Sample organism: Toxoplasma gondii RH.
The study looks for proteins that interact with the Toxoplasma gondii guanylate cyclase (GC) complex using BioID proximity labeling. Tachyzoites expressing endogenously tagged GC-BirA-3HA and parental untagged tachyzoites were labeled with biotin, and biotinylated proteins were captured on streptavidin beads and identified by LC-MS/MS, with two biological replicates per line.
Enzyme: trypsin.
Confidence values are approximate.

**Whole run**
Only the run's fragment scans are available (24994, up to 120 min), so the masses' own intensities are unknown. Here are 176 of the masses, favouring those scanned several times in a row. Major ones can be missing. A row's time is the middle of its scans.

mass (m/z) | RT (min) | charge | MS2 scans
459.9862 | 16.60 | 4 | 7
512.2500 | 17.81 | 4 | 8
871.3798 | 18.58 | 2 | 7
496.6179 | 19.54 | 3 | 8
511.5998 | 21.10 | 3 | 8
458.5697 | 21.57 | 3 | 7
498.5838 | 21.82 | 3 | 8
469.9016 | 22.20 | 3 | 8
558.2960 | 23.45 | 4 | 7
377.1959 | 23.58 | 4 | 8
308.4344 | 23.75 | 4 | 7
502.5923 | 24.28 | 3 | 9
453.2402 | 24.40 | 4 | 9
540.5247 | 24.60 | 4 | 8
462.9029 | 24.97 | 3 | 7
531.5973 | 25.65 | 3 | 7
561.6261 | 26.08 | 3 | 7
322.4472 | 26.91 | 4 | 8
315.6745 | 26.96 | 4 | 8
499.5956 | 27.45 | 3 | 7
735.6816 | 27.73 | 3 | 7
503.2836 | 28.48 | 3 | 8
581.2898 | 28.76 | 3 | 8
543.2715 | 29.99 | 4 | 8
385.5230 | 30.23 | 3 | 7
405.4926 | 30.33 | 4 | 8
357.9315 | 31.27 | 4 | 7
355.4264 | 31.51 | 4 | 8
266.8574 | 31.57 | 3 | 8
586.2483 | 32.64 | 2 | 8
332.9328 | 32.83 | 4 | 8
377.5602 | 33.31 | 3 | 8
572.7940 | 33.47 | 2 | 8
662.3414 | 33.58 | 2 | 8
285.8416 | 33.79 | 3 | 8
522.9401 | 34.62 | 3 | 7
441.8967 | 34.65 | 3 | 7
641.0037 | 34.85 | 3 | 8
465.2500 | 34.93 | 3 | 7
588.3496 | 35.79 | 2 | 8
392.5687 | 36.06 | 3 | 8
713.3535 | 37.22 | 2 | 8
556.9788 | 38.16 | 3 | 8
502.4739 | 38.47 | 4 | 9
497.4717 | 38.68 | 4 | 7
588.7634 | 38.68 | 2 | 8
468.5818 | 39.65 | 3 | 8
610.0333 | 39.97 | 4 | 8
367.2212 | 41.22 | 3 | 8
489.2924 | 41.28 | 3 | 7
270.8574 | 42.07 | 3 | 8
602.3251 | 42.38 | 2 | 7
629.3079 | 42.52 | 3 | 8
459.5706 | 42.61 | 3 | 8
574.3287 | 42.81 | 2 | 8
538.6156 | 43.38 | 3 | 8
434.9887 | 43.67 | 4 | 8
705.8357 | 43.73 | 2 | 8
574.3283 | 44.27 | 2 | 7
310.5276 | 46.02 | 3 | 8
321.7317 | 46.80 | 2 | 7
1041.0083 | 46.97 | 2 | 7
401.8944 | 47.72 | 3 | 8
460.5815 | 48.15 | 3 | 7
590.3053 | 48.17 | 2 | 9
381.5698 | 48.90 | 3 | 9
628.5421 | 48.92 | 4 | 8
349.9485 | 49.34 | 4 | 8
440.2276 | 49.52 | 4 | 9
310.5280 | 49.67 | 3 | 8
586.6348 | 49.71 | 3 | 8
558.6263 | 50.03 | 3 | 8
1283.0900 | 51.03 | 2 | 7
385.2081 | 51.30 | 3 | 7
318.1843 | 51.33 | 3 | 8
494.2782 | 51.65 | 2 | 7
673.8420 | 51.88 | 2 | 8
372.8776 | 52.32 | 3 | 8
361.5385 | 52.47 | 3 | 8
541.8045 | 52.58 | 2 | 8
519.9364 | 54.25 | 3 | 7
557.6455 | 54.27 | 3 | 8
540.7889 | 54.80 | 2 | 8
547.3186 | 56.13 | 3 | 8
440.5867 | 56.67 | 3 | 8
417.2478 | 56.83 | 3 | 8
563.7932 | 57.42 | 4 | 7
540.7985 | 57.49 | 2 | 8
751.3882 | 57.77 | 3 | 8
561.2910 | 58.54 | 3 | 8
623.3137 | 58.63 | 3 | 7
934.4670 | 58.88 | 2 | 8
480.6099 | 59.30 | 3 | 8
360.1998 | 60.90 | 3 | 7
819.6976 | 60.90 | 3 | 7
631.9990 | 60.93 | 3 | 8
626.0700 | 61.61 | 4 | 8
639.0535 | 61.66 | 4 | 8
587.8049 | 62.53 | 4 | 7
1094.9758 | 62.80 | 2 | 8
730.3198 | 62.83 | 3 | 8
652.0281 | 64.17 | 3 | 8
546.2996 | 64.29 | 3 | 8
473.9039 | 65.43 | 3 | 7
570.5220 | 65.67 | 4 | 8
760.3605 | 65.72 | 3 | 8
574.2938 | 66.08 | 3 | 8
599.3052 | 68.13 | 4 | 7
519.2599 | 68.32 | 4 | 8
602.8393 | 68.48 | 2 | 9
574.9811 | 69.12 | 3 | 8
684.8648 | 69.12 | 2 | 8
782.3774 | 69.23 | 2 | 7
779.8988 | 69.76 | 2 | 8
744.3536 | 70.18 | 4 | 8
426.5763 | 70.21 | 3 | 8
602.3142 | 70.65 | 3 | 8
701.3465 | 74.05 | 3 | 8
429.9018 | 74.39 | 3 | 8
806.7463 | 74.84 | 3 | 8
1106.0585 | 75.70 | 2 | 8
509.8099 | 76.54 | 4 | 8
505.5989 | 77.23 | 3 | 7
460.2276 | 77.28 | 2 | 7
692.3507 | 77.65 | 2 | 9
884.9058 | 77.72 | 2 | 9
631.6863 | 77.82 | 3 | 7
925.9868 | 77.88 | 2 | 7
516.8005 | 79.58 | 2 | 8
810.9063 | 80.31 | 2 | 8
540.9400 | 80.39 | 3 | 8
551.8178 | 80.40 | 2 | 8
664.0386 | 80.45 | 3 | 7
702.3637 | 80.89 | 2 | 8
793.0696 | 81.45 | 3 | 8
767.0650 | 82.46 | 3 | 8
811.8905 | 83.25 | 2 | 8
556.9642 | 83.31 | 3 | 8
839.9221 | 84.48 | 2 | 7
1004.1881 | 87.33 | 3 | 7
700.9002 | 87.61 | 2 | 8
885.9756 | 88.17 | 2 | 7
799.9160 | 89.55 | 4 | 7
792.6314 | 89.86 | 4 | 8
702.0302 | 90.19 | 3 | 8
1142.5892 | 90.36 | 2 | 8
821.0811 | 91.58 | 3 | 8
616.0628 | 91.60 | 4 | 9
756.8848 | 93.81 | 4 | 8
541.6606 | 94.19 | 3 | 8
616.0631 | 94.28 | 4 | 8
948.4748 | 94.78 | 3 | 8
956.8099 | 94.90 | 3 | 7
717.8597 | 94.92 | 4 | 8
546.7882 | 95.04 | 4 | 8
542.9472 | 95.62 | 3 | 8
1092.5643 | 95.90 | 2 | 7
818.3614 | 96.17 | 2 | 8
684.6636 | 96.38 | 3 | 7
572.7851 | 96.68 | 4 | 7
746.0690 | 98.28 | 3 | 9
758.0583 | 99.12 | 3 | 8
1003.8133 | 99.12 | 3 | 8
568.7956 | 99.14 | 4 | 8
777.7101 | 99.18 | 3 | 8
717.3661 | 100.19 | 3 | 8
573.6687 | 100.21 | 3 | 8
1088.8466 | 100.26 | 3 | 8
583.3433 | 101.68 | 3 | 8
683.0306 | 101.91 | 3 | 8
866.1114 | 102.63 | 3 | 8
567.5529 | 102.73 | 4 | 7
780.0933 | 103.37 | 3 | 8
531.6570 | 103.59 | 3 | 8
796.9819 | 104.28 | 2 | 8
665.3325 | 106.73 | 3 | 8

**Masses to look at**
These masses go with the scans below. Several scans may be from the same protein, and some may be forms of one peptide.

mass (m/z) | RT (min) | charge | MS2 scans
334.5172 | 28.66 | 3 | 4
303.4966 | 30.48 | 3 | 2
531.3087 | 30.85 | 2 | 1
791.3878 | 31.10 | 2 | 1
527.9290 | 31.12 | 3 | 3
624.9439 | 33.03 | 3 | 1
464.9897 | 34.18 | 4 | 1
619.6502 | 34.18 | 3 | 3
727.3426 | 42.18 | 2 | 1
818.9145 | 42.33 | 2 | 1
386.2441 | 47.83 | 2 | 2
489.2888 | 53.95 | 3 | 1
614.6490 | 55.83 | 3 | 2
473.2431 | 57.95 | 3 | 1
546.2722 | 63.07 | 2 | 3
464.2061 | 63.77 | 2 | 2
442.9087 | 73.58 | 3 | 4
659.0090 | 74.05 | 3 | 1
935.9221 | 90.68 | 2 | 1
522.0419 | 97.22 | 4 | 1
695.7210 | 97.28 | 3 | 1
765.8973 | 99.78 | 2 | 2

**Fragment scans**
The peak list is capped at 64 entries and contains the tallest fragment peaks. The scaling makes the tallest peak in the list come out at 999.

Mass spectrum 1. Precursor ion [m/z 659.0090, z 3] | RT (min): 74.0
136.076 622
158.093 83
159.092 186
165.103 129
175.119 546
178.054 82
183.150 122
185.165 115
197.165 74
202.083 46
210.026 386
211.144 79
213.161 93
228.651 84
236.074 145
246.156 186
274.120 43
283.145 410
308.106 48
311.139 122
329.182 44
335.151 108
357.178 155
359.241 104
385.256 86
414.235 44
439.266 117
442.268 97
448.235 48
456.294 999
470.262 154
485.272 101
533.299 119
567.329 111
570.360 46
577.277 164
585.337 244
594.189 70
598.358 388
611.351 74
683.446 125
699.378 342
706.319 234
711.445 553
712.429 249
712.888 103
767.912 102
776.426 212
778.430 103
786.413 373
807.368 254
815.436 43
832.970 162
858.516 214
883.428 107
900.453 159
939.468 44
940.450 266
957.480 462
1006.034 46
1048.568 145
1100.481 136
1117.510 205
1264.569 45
Fragment ions:
| m/z | ion |
|---|---|
| 175.12 | y1 +R |
| 246.16 | y2 +A |
| 359.24 | y3 +L |
| 456.29 | y4 +P |
| 228.65 | y4^2 |
| 585.34 | y5 +E |
| 699.38 | y6 +N |
| 786.41 | y7 +S |
| 900.45 | y8 +N |
| 957.48 | y9 +G |
| 1117.51 | y10 +C[Carbamidomethyl] |
| 1264.57 | y11 +F |
| 414.24 | b4 |
| 485.27 | b5 +A |
| 598.36 | b6 +L |
| 711.45 | b7 +L |
| 858.52 | b8 +F |
| 158.09 | y1-NH3 |
| 439.27 | y4-NH3 |
| 567.33 | y5-H2O |
| 883.43 | y8-NH3 |
| 939.47 | y9-H2O |
| 940.45 | y9-NH3 |
| 1100.48 | y10-NH3 |
| 570.36 | a6 |
| 683.45 | a7 |
| 183.15 | PL-CO internal |
| 202.08 | NS internal |
| 211.14 | PL internal |
| 308.11 | FC[Carbamidomethyl] internal |
| 357.18 | LGDA internal |
Peptide: KLGDALLFC[Carbamidomethyl]GNSNEPLAR (0.99)

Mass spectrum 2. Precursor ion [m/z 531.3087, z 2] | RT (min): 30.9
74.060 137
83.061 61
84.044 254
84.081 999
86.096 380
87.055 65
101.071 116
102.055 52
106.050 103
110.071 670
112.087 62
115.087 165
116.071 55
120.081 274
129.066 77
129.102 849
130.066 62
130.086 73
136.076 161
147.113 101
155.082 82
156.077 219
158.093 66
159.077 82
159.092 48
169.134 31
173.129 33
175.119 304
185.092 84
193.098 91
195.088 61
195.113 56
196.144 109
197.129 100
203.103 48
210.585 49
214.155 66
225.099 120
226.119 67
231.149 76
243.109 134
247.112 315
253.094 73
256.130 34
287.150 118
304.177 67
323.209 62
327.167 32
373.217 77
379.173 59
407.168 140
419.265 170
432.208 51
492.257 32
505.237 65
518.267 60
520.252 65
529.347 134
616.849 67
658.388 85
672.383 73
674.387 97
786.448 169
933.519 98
Fragment ions:
| m/z | ion |
|---|---|
| 175.12 | y1 +R |
| 529.35 | y5 |
| 658.39 | y6 +E |
| 786.45 | y7 +Q |
| 933.52 | y8 +F |
| 158.09 | y1-NH3 |
| 84.04 | imm E-H2O |
| 84.08 | imm K-NH3 |
| 86.10 | imm L/I |
| 101.07 | imm Q |
| 102.06 | imm E |
| 112.09 | imm R-NH3 |
| 120.08 | imm F |
Peptide: KFQEGLIAR (0.99)

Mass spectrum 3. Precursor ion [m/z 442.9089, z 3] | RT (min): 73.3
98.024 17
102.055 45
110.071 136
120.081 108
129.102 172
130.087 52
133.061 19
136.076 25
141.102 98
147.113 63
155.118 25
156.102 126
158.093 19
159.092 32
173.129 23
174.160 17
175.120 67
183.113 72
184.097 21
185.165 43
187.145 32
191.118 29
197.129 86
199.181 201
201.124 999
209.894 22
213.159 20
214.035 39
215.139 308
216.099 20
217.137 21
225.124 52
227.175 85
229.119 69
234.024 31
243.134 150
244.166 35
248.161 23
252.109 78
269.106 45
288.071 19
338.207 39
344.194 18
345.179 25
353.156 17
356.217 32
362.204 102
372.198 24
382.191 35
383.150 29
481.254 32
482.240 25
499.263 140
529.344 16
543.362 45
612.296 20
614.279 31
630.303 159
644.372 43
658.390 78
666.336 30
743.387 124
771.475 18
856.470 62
Fragment ions:
| m/z | ion |
|---|---|
| 147.11 | y1 +K |
| 248.16 | y2 +T |
| 362.20 | y3 +N |
| 499.26 | y4 +H |
| 630.30 | y5 +M |
| 743.39 | y6 +L |
| 372.20 | y6^2 |
| 856.47 | y7 +L |
| 229.12 | b2 +DI |
| 129.10 | y1-H2O |
| 130.09 | y1-NH3 |
| 344.19 | y3-H2O |
| 345.18 | y3-NH3 |
| 481.25 | y4-H2O |
| 482.24 | y4-NH3 |
| 612.30 | y5-H2O |
| 201.12 | a2 |
| 199.18 | LL-CO internal |
| 215.14 | IE-CO internal |
| 216.10 | NT internal |
| 225.12 | IE-H2O internal |
| 227.18 | LL internal |
| 243.13 | IE internal |
| 252.11 | HN internal |
| 269.11 | MH internal |
| 338.21 | IEL-H2O internal |
| 353.16 | HNT internal |
| 356.22 | IEL internal |
| 382.19 | LMH internal |
| 383.15 | MHN internal |
| 102.06 | imm E |
| 110.07 | imm H |
Peptide: DIELLLMHNTK (0.99)

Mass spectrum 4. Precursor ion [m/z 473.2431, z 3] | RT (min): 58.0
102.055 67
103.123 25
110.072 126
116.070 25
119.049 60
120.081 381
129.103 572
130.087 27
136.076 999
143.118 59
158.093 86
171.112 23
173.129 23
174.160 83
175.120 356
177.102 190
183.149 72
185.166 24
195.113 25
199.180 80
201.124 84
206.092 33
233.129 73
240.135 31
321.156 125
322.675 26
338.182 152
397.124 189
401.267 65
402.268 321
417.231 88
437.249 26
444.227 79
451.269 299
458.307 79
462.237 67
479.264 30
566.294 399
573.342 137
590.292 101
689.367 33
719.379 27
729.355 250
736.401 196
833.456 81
Fragment ions:
| m/z | ion |
|---|---|
| 175.12 | y1 +R |
| 338.18 | y2 +Y |
| 451.27 | y3 +I |
| 566.29 | y4 +D |
| 729.36 | y5 +Y |
| 462.24 | b4 |
| 590.29 | b5 +Q |
| 689.37 | b6 +V |
| 158.09 | y1-NH3 |
| 321.16 | y2-NH3 |
| 444.23 | b4-H2O |
| 177.10 | a2 |
| 102.06 | imm E |
| 120.08 | imm F |
| 136.08 | imm Y |
Peptide: GFKEQVYDIYR (0.99)

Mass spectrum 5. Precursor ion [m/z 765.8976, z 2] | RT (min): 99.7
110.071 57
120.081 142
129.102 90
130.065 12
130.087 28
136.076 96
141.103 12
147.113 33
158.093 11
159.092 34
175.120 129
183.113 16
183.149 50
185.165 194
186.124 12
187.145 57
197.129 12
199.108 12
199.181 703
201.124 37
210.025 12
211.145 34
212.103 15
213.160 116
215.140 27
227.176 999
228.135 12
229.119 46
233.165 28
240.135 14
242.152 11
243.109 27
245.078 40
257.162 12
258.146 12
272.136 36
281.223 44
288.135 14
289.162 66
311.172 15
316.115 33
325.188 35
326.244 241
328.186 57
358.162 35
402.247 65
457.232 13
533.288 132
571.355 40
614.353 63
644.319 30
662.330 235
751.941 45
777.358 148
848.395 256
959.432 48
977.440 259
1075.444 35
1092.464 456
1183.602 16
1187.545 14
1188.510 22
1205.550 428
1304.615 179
Fragment ions:
| m/z | ion |
|---|---|
| 175.12 | y1 +R |
| 289.16 | y2 +N |
| 402.25 | y3 +L |
| 533.29 | y4 +M |
| 662.33 | y5 +E |
| 777.36 | y6 +D |
| 848.40 | y7 +A |
| 977.44 | y8 +E |
| 1092.46 | y9 +D |
| 1205.55 | y10 +L |
| 1304.62 | y11 +V |
| 227.18 | b2 +LL |
| 326.24 | b3 +V |
| 158.09 | y1-NH3 |
| 272.14 | y2-NH3 |
| 644.32 | y5-H2O |
| 959.43 | y8-H2O |
| 1075.44 | y9-NH3 |
| 1187.55 | y10-H2O |
| 199.18 | a2 |
| 185.17 | LV-CO internal |
| 201.12 | LD-CO internal |
| 213.16 | LV internal |
| 228.14 | LN internal |
| 229.12 | LD internal |
| 245.08 | DE internal |
| 316.12 | DEA internal |
| 328.19 | VLD internal |
| 358.16 | LDE internal |
| 457.23 | VLDE internal |
Peptide: LLVLDEADEMLNR (0.99)

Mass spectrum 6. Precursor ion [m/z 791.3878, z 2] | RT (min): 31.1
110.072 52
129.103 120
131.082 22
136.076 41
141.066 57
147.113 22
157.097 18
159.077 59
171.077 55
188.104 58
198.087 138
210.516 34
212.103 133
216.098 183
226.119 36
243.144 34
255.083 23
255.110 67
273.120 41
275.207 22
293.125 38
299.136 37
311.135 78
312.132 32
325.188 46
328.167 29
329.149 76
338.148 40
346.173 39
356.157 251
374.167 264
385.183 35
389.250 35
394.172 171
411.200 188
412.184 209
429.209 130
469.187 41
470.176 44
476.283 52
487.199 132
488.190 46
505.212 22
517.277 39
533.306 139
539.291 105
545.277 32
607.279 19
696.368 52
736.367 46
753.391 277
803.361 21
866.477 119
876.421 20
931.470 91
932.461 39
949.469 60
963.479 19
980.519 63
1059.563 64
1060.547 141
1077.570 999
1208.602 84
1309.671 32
Fragment ions:
| m/z | ion |
|---|---|
| 147.11 | y1 +K |
| 275.21 | y2 +K |
| 389.25 | y3 +N |
| 476.28 | y4 +S |
| 533.31 | y5 +G |
| 696.37 | y6 +Y |
| 753.39 | y7 +G |
| 866.48 | y8 +I |
| 980.52 | y9 +N |
| 1077.57 | y10 +P |
| 539.29 | y10^2 |
| 1208.60 | y11 +M |
| 1309.67 | y12 +T |
| 159.08 | b2 +GT |
| 273.12 | b3 +N |
| 374.17 | b4 +T |
| 505.21 | b5 +M |
| 129.10 | y1-H2O |
| 736.37 | y7-NH3 |
| 1059.56 | y10-H2O |
| 1060.55 | y10-NH3 |
| 141.07 | b2-H2O |
| 255.11 | b3-H2O |
| 356.16 | b4-H2O |
| 487.20 | b5-H2O |
| 131.08 | a2 |
| 346.17 | a4 |
| 188.10 | TN-CO internal |
| 198.09 | TN-H2O internal |
| 212.10 | PN internal |
| 216.10 | TN internal |
| 243.14 | NK internal |
| 325.19 | PNI internal |
| 545.28 | PNIGY internal |
| 136.08 | imm Y |
Peptide: GTNTMPNIGYGSNKK (0.99)

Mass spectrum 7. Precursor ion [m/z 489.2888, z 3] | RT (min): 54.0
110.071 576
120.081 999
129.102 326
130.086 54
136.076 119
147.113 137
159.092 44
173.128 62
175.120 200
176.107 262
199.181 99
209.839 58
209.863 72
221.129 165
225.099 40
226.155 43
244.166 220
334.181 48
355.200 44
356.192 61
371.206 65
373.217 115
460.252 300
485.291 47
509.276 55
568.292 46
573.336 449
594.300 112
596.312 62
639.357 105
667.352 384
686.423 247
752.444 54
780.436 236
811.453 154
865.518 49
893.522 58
Fragment ions:
| m/z | ion |
|---|---|
| 175.12 | y1 +R |
| 373.22 | y3 +PT |
| 460.25 | y4 +S |
| 573.34 | y5 +L |
| 686.42 | y6 +I |
| 371.21 | b3 +VRD |
| 596.31 | b5 +PQ |
| 667.35 | b6 +A |
| 334.18 | b6^2 |
| 780.44 | b7 +L |
| 893.52 | b8 +I |
| 356.19 | y3-NH3 |
| 120.08 | b2-NH3^2 |
| 639.36 | a6 |
| 752.44 | a7 |
Peptide: VRDPQALILSPTR (0.99)

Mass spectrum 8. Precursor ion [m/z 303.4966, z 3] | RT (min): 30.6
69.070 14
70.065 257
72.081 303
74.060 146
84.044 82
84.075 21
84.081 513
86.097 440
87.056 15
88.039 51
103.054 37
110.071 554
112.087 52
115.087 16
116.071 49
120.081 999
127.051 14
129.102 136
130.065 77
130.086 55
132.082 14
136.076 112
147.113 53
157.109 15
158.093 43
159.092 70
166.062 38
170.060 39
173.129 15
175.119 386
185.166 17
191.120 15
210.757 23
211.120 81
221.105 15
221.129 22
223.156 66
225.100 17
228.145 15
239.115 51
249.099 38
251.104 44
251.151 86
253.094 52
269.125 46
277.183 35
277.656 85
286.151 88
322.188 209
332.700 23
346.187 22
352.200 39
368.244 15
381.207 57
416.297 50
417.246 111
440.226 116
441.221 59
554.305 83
Fragment ions:
| m/z | ion |
|---|---|
| 147.11 | y1 +K |
| 74.06 | y1^2 |
| 225.10 | b2 +SH |
| 381.21 | b3 +R |
| 129.10 | y1-H2O |
| 130.09 | y1-NH3 |
| 84.08 | imm K-NH3 |
| 110.07 | imm H |
| 112.09 | imm R-NH3 |
| 120.08 | imm F |
Peptide: SHRFFSK (0.50)

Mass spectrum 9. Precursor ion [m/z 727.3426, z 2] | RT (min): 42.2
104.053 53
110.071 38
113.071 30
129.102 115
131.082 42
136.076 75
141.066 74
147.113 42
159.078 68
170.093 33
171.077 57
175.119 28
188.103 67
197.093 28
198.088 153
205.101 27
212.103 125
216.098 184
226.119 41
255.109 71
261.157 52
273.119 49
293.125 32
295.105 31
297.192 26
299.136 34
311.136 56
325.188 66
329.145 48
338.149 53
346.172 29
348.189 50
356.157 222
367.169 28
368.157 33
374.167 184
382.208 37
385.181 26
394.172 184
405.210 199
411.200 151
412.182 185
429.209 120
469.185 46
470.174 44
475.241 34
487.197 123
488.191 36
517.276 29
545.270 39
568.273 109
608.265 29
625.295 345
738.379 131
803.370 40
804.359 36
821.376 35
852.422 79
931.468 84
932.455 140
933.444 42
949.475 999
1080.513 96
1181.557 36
Against scan 6, this peptide measures about 128.09 Da lighter. Recurring here: that scan's b2, b3, b4 and y1. Shifted by that mass: scan 6's y3 to 261.16 (y2 here), y4 to 348.19 (y3 here), y5 to 405.21 (y4 here), y6 to 568.27 (y5 here), y7 to 625.30 (y6 here).
Fragment ions:
| m/z | ion |
|---|---|
| 147.11 | y1 +K |
| 261.16 | y2 +N |
| 348.19 | y3 +S |
| 405.21 | y4 +G |
| 568.27 | y5 +Y |
| 625.30 | y6 +G |
| 738.38 | y7 +I |
| 852.42 | y8 +N |
| 949.48 | y9 +P |
| 475.24 | y9^2 |
| 1080.51 | y10 +M |
| 1181.56 | y11 +T |
| 159.08 | b2 +GT |
| 273.12 | b3 +N |
| 374.17 | b4 +T |
| 129.10 | y1-H2O |
| 608.27 | y6-NH3 |
| 931.47 | y9-H2O |
| 932.46 | y9-NH3 |
| 141.07 | b2-H2O |
| 255.11 | b3-H2O |
| 356.16 | b4-H2O |
| 487.20 | b5-H2O |
| 131.08 | a2 |
| 346.17 | a4 |
| 188.10 | TN-CO internal |
| 198.09 | TN-H2O internal |
| 212.10 | PN internal |
| 216.10 | TN internal |
| 325.19 | PNI internal |
| 382.21 | PNIG internal |
| 545.27 | PNIGY internal |
| 104.05 | imm M |
| 136.08 | imm Y |
Peptide: GTNTMPNIGYGSNK (0.99)

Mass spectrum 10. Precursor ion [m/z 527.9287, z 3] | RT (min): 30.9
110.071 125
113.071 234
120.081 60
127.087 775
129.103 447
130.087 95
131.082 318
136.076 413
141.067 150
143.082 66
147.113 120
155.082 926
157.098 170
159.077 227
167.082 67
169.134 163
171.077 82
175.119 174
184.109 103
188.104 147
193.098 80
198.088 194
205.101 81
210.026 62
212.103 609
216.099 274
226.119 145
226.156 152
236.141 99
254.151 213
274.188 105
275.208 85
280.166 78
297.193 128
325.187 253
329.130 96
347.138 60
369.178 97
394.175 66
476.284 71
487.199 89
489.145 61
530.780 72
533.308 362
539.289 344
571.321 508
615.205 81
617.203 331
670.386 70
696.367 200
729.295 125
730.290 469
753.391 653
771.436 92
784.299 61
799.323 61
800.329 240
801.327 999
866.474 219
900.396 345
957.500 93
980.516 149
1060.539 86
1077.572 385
The same neutral mass as scan 6, in a different charge state and at about the same time. The peaks in common include that scan's y4, y5, y6, y7, y8, y9, y10 and y10^2.
Fragment ions:
| m/z | ion |
|---|---|
| 147.11 | y1 +K |
| 275.21 | y2 +K |
| 476.28 | y4 +SN |
| 533.31 | y5 +G |
| 696.37 | y6 +Y |
| 753.39 | y7 +G |
| 866.47 | y8 +I |
| 980.52 | y9 +N |
| 1077.57 | y10 +P |
| 539.29 | y10^2 |
| 159.08 | b2 +GT |
| 129.10 | y1-H2O |
| 130.09 | y1-NH3 |
| 1060.54 | y10-NH3 |
| 530.78 | y10-NH3^2 |
| 141.07 | b2-H2O |
| 487.20 | b5-H2O |
| 131.08 | a2 |
| 325.19 | PNI internal |
| 329.13 | NTM-H2O internal |
| 347.14 | NTM internal |
| 136.08 | imm Y |
Peptide: GTNTMPNIGYGSNKK (0.99)

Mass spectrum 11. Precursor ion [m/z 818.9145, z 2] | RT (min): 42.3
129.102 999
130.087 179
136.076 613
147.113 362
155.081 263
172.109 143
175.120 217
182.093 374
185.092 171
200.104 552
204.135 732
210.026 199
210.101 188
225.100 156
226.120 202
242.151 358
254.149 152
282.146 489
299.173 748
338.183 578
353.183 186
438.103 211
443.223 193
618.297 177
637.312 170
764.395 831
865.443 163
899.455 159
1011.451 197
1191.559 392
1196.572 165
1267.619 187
Fragment ions:
| m/z | ion |
|---|---|
| 147.11 | y1 +K |
| 764.40 | y7 |
| 865.44 | y8 +T |
| 1196.57 | y11 +TET |
| 1267.62 | y12 +A |
| 200.10 | b2 +QA |
| 299.17 | b3 +V |
| 129.10 | y1-H2O |
| 130.09 | y1-NH3 |
| 182.09 | b2-H2O |
| 282.15 | b3-NH3 |
| 353.18 | b4-NH3 |
| 172.11 | a2 |
| 242.15 | AVA internal |
Peptide: QAVAATETTPFSSAQK (0.90)

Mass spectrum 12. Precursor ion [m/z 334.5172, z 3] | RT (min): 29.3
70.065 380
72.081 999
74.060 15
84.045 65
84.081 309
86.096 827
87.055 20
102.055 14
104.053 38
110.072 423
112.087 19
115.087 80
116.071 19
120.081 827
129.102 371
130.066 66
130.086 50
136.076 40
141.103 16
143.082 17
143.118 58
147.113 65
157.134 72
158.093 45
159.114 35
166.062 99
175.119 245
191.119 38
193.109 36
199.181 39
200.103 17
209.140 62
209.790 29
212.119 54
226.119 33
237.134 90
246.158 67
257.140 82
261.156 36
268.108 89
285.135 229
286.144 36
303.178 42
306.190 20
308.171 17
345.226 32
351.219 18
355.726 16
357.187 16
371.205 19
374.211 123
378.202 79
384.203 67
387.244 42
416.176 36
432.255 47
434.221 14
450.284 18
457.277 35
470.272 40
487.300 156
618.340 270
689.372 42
Fragment ions:
| m/z | ion |
|---|---|
| 175.12 | y1 +R |
| 303.18 | y2 +Q |
| 374.21 | y3 +A |
| 487.30 | y4 +I |
| 618.34 | y5 +M |
| 378.20 | y6^2 +H |
| 384.20 | b3 +VFH |
| 158.09 | y1-NH3 |
| 357.19 | y3-NH3 |
| 470.27 | y4-NH3 |
| 200.10 | AQ internal |
| 257.14 | FH-CO internal |
| 285.14 | FH internal |
| 416.18 | FHM internal |
| 72.08 | imm V |
| 84.05 | imm Q-NH3 |
| 86.10 | imm L/I |
| 104.05 | imm M |
| 110.07 | imm H |
| 112.09 | imm R-NH3 |
| 120.08 | imm F |
Peptide: VFHMIAQR (0.99)

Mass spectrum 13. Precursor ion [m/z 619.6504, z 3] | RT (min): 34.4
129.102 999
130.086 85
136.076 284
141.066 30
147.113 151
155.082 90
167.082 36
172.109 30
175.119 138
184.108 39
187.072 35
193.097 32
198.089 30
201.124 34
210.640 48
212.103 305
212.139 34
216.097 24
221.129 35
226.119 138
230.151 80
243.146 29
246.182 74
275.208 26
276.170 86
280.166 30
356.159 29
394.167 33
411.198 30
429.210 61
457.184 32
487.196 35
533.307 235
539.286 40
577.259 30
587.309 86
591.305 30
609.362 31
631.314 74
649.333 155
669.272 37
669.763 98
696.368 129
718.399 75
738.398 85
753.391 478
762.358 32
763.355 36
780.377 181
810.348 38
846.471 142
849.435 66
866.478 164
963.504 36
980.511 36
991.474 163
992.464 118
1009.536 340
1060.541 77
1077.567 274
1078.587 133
Compared with scan 10, the neutral mass is about 275.17 Da heavier. The peaks in common include scan 10's y2, y5, y6, y7, y8, y9, y10 and y10^2.
Fragment ions:
| m/z | ion |
|---|---|
| 147.11 | y1 +K |
| 275.21 | y2 +K |
| 533.31 | y5 +GSN |
| 696.37 | y6 +Y |
| 753.39 | y7 +G |
| 866.48 | y8 +I |
| 980.51 | y9 +N |
| 1077.57 | y10 +P |
| 539.29 | y10^2 |
| 276.17 | b2 +FK |
| 649.33 | b6 |
| 780.38 | b7 +M |
| 991.47 | b9 +PN |
| 129.10 | y1-H2O |
| 130.09 | y1-NH3 |
| 849.44 | y8-NH3 |
| 963.50 | y9-NH3 |
| 1060.54 | y10-NH3 |
| 631.31 | b6-H2O |
| 762.36 | b7-H2O |
| 763.36 | b7-NH3 |
| 184.11 | PN-CO internal |
| 198.09 | TN-H2O internal |
| 212.10 | PN internal |
| 216.10 | TN internal |
| 243.15 | NK internal |
| 136.08 | imm Y |
Peptide: FKGTNTMPNIGYGSNKK (0.99)

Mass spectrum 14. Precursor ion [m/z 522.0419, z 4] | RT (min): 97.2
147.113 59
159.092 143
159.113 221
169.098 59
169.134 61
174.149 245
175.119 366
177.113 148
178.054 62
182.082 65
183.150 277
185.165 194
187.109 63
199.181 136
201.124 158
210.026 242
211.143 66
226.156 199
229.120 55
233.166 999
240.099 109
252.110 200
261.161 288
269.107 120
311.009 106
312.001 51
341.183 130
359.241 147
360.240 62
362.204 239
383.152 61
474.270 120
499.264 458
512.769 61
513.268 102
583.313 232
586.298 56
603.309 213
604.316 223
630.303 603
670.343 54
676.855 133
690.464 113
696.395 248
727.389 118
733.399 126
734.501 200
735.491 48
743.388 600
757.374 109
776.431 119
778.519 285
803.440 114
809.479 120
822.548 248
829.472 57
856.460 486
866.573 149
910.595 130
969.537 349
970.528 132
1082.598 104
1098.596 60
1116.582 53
Compared with scan 3, this peptide measures about 758.43 Da heavier. Recurring here: that scan's y1, y3, y4, y5, y6 and y7.
Fragment ions:
| m/z | ion |
|---|---|
| 147.11 | y1 +K |
| 362.20 | y3 +NT |
| 499.26 | y4 +H |
| 630.30 | y5 +M |
| 743.39 | y6 +L |
| 856.46 | y7 +L |
| 969.54 | y8 +L |
| 1098.60 | y9 +E |
| 776.43 | y13^2 |
| 261.16 | b2 +FL |
| 1116.58 | b10 |
| 970.53 | b9-NH3 |
| 233.17 | a2 |
| 341.18 | PKD internal |
| 383.15 | MHN internal |
| 583.31 | PKDIE internal |
| 696.40 | PKDIEL internal |
Peptide: FLVSSPKDIELLLMHNTK (0.99)

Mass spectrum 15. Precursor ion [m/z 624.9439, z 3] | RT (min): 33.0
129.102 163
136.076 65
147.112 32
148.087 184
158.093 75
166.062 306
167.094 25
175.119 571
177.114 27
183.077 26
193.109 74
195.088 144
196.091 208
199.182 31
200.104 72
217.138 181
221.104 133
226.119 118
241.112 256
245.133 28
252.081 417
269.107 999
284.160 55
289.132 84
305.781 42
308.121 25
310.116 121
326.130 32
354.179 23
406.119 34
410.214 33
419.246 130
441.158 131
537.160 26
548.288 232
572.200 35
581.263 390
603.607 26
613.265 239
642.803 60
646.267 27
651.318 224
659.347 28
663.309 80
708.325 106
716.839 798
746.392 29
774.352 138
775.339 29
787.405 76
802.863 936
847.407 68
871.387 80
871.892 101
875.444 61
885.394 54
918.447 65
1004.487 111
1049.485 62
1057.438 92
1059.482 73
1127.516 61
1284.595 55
Fragment ions:
| m/z | ion |
|---|---|
| 175.12 | y1 +R |
| 419.25 | y3 +IM |
| 548.29 | y4 +E |
| 663.31 | y5 +D |
| 410.21 | y6^2 +R |
| 651.32 | y10^2 |
| 716.84 | y11^2 +M |
| 774.35 | y12^2 +D |
| 802.86 | y13^2 +G |
| 871.39 | y14^2 +H |
| 581.26 | y14^3 |
| 269.11 | b2 +MH |
| 326.13 | b3 +G |
| 441.16 | b4 +D |
| 572.20 | b5 +M |
| 158.09 | y1-NH3 |
| 289.13 | y2-NH3 |
| 1059.48 | y8-NH3 |
| 1284.60 | y10-NH3 |
| 642.80 | y10-NH3^2 |
| 708.33 | y11-NH3^2 |
| 308.12 | b3-H2O |
| 775.34 | b13-H2O^2 |
| 241.11 | a2 |
| 167.09 | HG-CO internal |
| 195.09 | HG internal |
| 217.14 | IM-CO internal |
| 226.12 | PQ internal |
| 245.13 | IM internal |
| 310.12 | HGD internal |
| 354.18 | PQQ internal |
| 871.89 | y14^2+i |
Peptide: MHGDMPQQERDEIMR (0.99)
Likely interfering peptide: AQMMQLNQER/2 at m/z 624.80, with b2 200.10, y5 659.35, y6 787.41, y7 918.45, y8 1049.49

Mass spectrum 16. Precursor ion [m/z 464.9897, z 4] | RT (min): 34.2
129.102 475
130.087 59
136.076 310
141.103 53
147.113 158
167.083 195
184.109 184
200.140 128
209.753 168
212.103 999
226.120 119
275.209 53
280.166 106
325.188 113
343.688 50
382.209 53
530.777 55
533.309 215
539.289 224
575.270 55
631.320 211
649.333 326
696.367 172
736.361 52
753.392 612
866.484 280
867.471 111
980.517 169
Same neutral mass as scan 13, in a different charge state and at about the same time. Shared peaks include that scan's y1, y2, y5, y6, y7, y8, y9 and y10^2.
Fragment ions:
| m/z | ion |
|---|---|
| 147.11 | y1 +K |
| 275.21 | y2 +K |
| 533.31 | y5 +GSN |
| 696.37 | y6 +Y |
| 753.39 | y7 +G |
| 866.48 | y8 +I |
| 980.52 | y9 +N |
| 539.29 | y10^2 +P |
| 649.33 | b6 |
| 129.10 | y1-H2O |
| 130.09 | y1-NH3 |
| 736.36 | y7-NH3 |
| 530.78 | y10-NH3^2 |
| 631.32 | b6-H2O |
| 184.11 | PN-CO internal |
| 212.10 | PN internal |
| 325.19 | PNI internal |
| 382.21 | PNIG internal |
| 136.08 | imm Y |
Peptide: FKGTNTMPNIGYGSNKK (0.99)

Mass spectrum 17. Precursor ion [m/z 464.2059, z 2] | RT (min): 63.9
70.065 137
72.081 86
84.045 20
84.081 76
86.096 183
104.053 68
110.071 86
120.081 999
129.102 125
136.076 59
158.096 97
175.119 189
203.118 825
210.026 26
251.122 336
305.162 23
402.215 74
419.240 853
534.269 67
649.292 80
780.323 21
Fragment ions:
| m/z | ion |
|---|---|
| 175.12 | y1 +R |
| 419.24 | y3 +PF |
| 534.27 | y4 +D |
| 649.29 | y5 +D |
| 780.32 | y6 +M |
| 305.16 | y2-NH3 |
| 402.22 | y3-NH3 |
| 251.12 | a2 |
| 70.07 | imm P |
| 104.05 | imm M |
| 120.08 | imm F |
Peptide: FMDDPFR (0.99)

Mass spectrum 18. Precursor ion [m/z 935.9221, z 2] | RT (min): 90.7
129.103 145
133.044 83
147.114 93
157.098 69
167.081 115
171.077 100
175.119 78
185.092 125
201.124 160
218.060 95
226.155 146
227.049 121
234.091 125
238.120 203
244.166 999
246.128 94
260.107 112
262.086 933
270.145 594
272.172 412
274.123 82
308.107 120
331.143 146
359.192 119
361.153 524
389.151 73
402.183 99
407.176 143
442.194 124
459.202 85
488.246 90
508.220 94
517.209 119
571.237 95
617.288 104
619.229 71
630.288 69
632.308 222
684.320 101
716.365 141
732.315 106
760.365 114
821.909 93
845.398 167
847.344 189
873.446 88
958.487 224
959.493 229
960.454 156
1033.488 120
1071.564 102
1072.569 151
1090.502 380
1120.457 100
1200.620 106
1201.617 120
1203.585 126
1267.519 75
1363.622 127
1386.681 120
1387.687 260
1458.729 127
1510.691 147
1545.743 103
Fragment ions:
| m/z | ion |
|---|---|
| 147.11 | y1 +K |
| 244.17 | y2 +P |
| 359.19 | y3 +D |
| 632.31 | y5 +C[Carbamidomethyl]I |
| 760.37 | y6 +Q |
| 873.45 | y7 +L |
| 1033.49 | y8 +C[Carbamidomethyl] |
| 1090.50 | y9 +G |
| 1203.59 | y10 +L |
| 1363.62 | y11 +C[Carbamidomethyl] |
| 1510.69 | y12 +F |
| 262.09 | b2 +TC[Carbamidomethyl] |
| 361.15 | b3 +V |
| 508.22 | b4 +F |
| 129.10 | y1-H2O |
| 226.16 | y2-H2O |
| 234.09 | a2 |
| 331.14 | C[Carbamidomethyl]LG internal |
| 389.15 | C[Carbamidomethyl]ID internal |
| 402.18 | C[Carbamidomethyl]LQ internal |
| 407.18 | C[Carbamidomethyl]VF internal |
| 459.20 | GC[Carbamidomethyl]LQ internal |
| 517.21 | QC[Carbamidomethyl]ID internal |
| 133.04 | imm C(cam) |
Peptide: TC[Carbamidomethyl]VFC[Carbamidomethyl]LGC[Carbamidomethyl]LQC[Carbamidomethyl]IDPK (0.99)
Likely interfering peptide: DLPSAGEEILEVESEPR/2 at m/z 935.46, with y1 175.12, y2 272.17, y4 488.25, y5 617.29, y7 845.40, y8 958.49, y9 1071.56, y12 1386.68

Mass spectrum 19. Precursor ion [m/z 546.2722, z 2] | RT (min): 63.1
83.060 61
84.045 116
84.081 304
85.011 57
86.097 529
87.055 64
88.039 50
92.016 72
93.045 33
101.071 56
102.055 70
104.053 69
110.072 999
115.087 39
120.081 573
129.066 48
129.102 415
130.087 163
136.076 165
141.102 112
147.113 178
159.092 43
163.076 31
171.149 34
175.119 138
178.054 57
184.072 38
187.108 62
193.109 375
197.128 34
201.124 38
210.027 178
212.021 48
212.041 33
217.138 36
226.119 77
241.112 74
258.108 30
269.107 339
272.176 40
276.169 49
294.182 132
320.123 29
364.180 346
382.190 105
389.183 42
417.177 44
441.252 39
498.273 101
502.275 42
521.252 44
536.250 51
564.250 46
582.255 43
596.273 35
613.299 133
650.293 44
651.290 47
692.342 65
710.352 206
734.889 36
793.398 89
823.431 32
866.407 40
Fragment ions:
| m/z | ion |
|---|---|
| 147.11 | y1 +K |
| 294.18 | y2 +F |
| 441.25 | y3 +F |
| 498.27 | y4 +G |
| 613.30 | y5 +N[Deamidated] |
| 710.35 | y6 +P |
| 823.43 | y7 +L |
| 269.11 | b2 +HM |
| 382.19 | b3 +L |
| 651.29 | b6 +PN[Deamidated]G |
| 129.10 | y1-H2O |
| 130.09 | y1-NH3 |
| 276.17 | y2-H2O |
| 596.27 | y5-NH3 |
| 364.18 | b3-H2O |
| 241.11 | a2 |
| 320.12 | N[Deamidated]GF internal |
| 417.18 | PN[Deamidated]GF internal |
| 564.25 | PN[Deamidated]GFF internal |
| 84.08 | imm K-NH3 |
| 86.10 | imm L/I |
| 104.05 | imm M |
| 110.07 | imm H |
| 120.08 | imm F |
Peptide: HMLPN[Deamidated]GFFK (0.99)

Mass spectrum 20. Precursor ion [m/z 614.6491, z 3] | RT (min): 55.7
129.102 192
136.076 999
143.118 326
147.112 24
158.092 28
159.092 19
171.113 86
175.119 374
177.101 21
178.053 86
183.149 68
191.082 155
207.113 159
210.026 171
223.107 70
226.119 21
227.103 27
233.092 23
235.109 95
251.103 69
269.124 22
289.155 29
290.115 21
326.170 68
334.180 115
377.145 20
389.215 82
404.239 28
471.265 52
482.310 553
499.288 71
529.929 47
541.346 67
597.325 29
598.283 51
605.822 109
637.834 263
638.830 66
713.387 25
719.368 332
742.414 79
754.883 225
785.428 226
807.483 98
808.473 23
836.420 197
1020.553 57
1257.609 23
Fragment ions:
| m/z | ion |
|---|---|
| 175.12 | y1 +R |
| 785.43 | y7 |
| 471.27 | y8^2 +R |
| 637.83 | y11^2 +GFE |
| 719.37 | y12^2 +Y |
| 754.88 | y13^2 +A |
| 836.42 | y14^2 +Y |
| 171.11 | b2 +GI |
| 334.18 | b3 +Y |
| 158.09 | y1-NH3 |
| 143.12 | a2 |
| 207.11 | YA-CO internal |
| 235.11 | YA internal |
| 136.08 | imm Y |
Peptide: GIYAYGFERPSAVQQR (0.90)

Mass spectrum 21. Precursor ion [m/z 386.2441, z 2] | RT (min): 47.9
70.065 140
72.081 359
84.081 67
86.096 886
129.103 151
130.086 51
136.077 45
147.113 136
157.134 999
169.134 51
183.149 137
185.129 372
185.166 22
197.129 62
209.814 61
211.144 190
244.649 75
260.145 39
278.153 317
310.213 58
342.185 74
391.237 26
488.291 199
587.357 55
Fragment ions:
| m/z | ion |
|---|---|
| 147.11 | y1 +K |
| 278.15 | y2 +M |
| 391.24 | y3 +I |
| 488.29 | y4 +P |
| 244.65 | y4^2 |
| 587.36 | y5 +V |
| 185.13 | b2 +AI |
| 129.10 | y1-H2O |
| 130.09 | y1-NH3 |
| 260.15 | y2-H2O |
| 157.13 | a2 |
| 169.13 | VP-CO internal |
| 183.15 | PI-CO internal |
| 197.13 | VP internal |
| 211.14 | PI internal |
| 310.21 | IVP internal |
| 342.19 | PIM internal |
| 70.07 | imm P |
| 72.08 | imm V |
| 84.08 | imm K-NH3 |
| 86.10 | imm L/I |
Peptide: AIVPIMK (0.99)

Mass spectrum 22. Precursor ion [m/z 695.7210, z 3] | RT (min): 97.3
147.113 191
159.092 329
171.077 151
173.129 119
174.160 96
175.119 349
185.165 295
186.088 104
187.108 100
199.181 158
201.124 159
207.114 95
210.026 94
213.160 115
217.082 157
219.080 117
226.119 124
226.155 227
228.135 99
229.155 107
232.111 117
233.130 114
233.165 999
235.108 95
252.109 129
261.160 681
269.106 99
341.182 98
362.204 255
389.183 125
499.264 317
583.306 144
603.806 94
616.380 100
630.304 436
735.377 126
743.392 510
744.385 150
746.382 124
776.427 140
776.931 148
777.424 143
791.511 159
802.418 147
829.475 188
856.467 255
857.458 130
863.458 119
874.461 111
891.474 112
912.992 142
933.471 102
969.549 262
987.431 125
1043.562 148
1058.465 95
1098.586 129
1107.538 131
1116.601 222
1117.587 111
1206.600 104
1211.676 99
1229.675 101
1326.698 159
Same neutral mass as scan 14, in a different charge state and at about the same time. Shared peaks include scan 14's y3, y4, y5, y6, y7, y8, y9 and y13^2.
Fragment ions:
| m/z | ion |
|---|---|
| 147.11 | y1 +K |
| 362.20 | y3 +NT |
| 499.26 | y4 +H |
| 630.30 | y5 +M |
| 743.39 | y6 +L |
| 856.47 | y7 +L |
| 969.55 | y8 +L |
| 1098.59 | y9 +E |
| 1211.68 | y10 +I |
| 1326.70 | y11 +D |
| 776.43 | y13^2 +PK |
| 863.46 | y15^2 +SS |
| 912.99 | y16^2 +V |
| 261.16 | b2 +FL |
| 874.46 | b8 |
| 1116.60 | b10 +IE |
| 1229.68 | b11 +L |
| 233.17 | a2 |
| 185.17 | LV-CO internal |
| 187.11 | VS internal |
| 213.16 | LV internal |
| 226.16 | PK internal |
| 252.11 | HN internal |
| 269.11 | MH internal |
| 341.18 | PKD internal |
| 583.31 | PKDIE internal |
| 776.93 | y13^2+i |
Peptide: FLVSSPKDIELLLMHNTK (0.99)

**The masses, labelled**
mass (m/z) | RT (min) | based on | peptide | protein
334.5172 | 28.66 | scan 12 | VFHMIAQR | RNA helicase (B9PLI2)
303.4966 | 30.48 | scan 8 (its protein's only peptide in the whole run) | SHRFFSK (only a guess) | HECT-domain (Ubiquitin-transferase) domain-containing protein (A0A0F7UYB1), if the peptide is right (rests on one peptide)
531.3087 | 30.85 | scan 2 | KFQEGLIAR | ribose-phosphate diphosphokinase (B9QPX7)
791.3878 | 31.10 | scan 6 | GTNTMPNIGYGSNKK | Ribosomal protein L32, putative (B6KLD4)
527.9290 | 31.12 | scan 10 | GTNTMPNIGYGSNKK | Ribosomal protein L32, putative (B6KLD4)
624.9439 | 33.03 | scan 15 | MHGDMPQQERDEIMR | RNA helicase (B9PLI2)
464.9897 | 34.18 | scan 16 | FKGTNTMPNIGYGSNKK | Ribosomal protein L32, putative (B6KLD4)
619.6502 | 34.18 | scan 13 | FKGTNTMPNIGYGSNKK | Ribosomal protein L32, putative (B6KLD4)
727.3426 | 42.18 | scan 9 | GTNTMPNIGYGSNK | Ribosomal protein L32, putative (B6KLD4)
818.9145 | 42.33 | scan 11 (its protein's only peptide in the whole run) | QAVAATETTPFSSAQK | Transmembrane protein (B9QE07) (rests on one peptide)
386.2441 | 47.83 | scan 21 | AIVPIMK | RNA helicase (B9PLI2)
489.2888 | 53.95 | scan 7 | VRDPQALILSPTR | RNA helicase (B9PLI2)
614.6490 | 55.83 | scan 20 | GIYAYGFERPSAVQQR | RNA helicase (B9PLI2)
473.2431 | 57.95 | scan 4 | GFKEQVYDIYR | RNA helicase (B9PLI2)
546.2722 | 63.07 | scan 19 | HMLPN[Deamidated]GFFK | Ribosomal protein L32, putative (B6KLD4)
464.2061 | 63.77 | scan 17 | FMDDPFR | RNA helicase (B9PLI2)
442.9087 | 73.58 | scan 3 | DIELLLMHNTK | Ribosomal protein L32, putative (B6KLD4)
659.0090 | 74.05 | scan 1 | KLGDALLFC[Carbamidomethyl]GNSNEPLAR | ribose-phosphate diphosphokinase (B9QPX7)
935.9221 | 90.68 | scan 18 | TC[Carbamidomethyl]VFC[Carbamidomethyl]LGC[Carbamidomethyl]LQC[Carbamidomethyl]IDPK | RNA helicase (B9PLI2)
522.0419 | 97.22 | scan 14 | FLVSSPKDIELLLMHNTK | Ribosomal protein L32, putative (B6KLD4)
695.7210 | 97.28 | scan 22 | FLVSSPKDIELLLMHNTK | Ribosomal protein L32, putative (B6KLD4)
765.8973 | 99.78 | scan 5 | LLVLDEADEMLNR | RNA helicase (B9PLI2)

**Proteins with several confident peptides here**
- Scans 1 and 2: 2 peptides of ribose-phosphate diphosphokinase (BN1205_087410, B9QPX7). These scans cover residues 234-251 and 414-422 of its 557 residues.
- Scans 3, 6, 9, 10, 13, 14, 16, 19 and 22: 6 peptides of Ribosomal protein L32, putative (BN1205_108820, B6KLD4). These scans cover residues 48-64 and 67-93 of its 134 residues.
- Scans 4, 5, 7, 12, 15, 17, 18, 20 and 21: 9 peptides of RNA helicase (BN1205_077710, B9PLI2). These scans cover residues 36-58, 73-100, 151-158, 167-190, 216-222 and 291-305 of its 395 residues.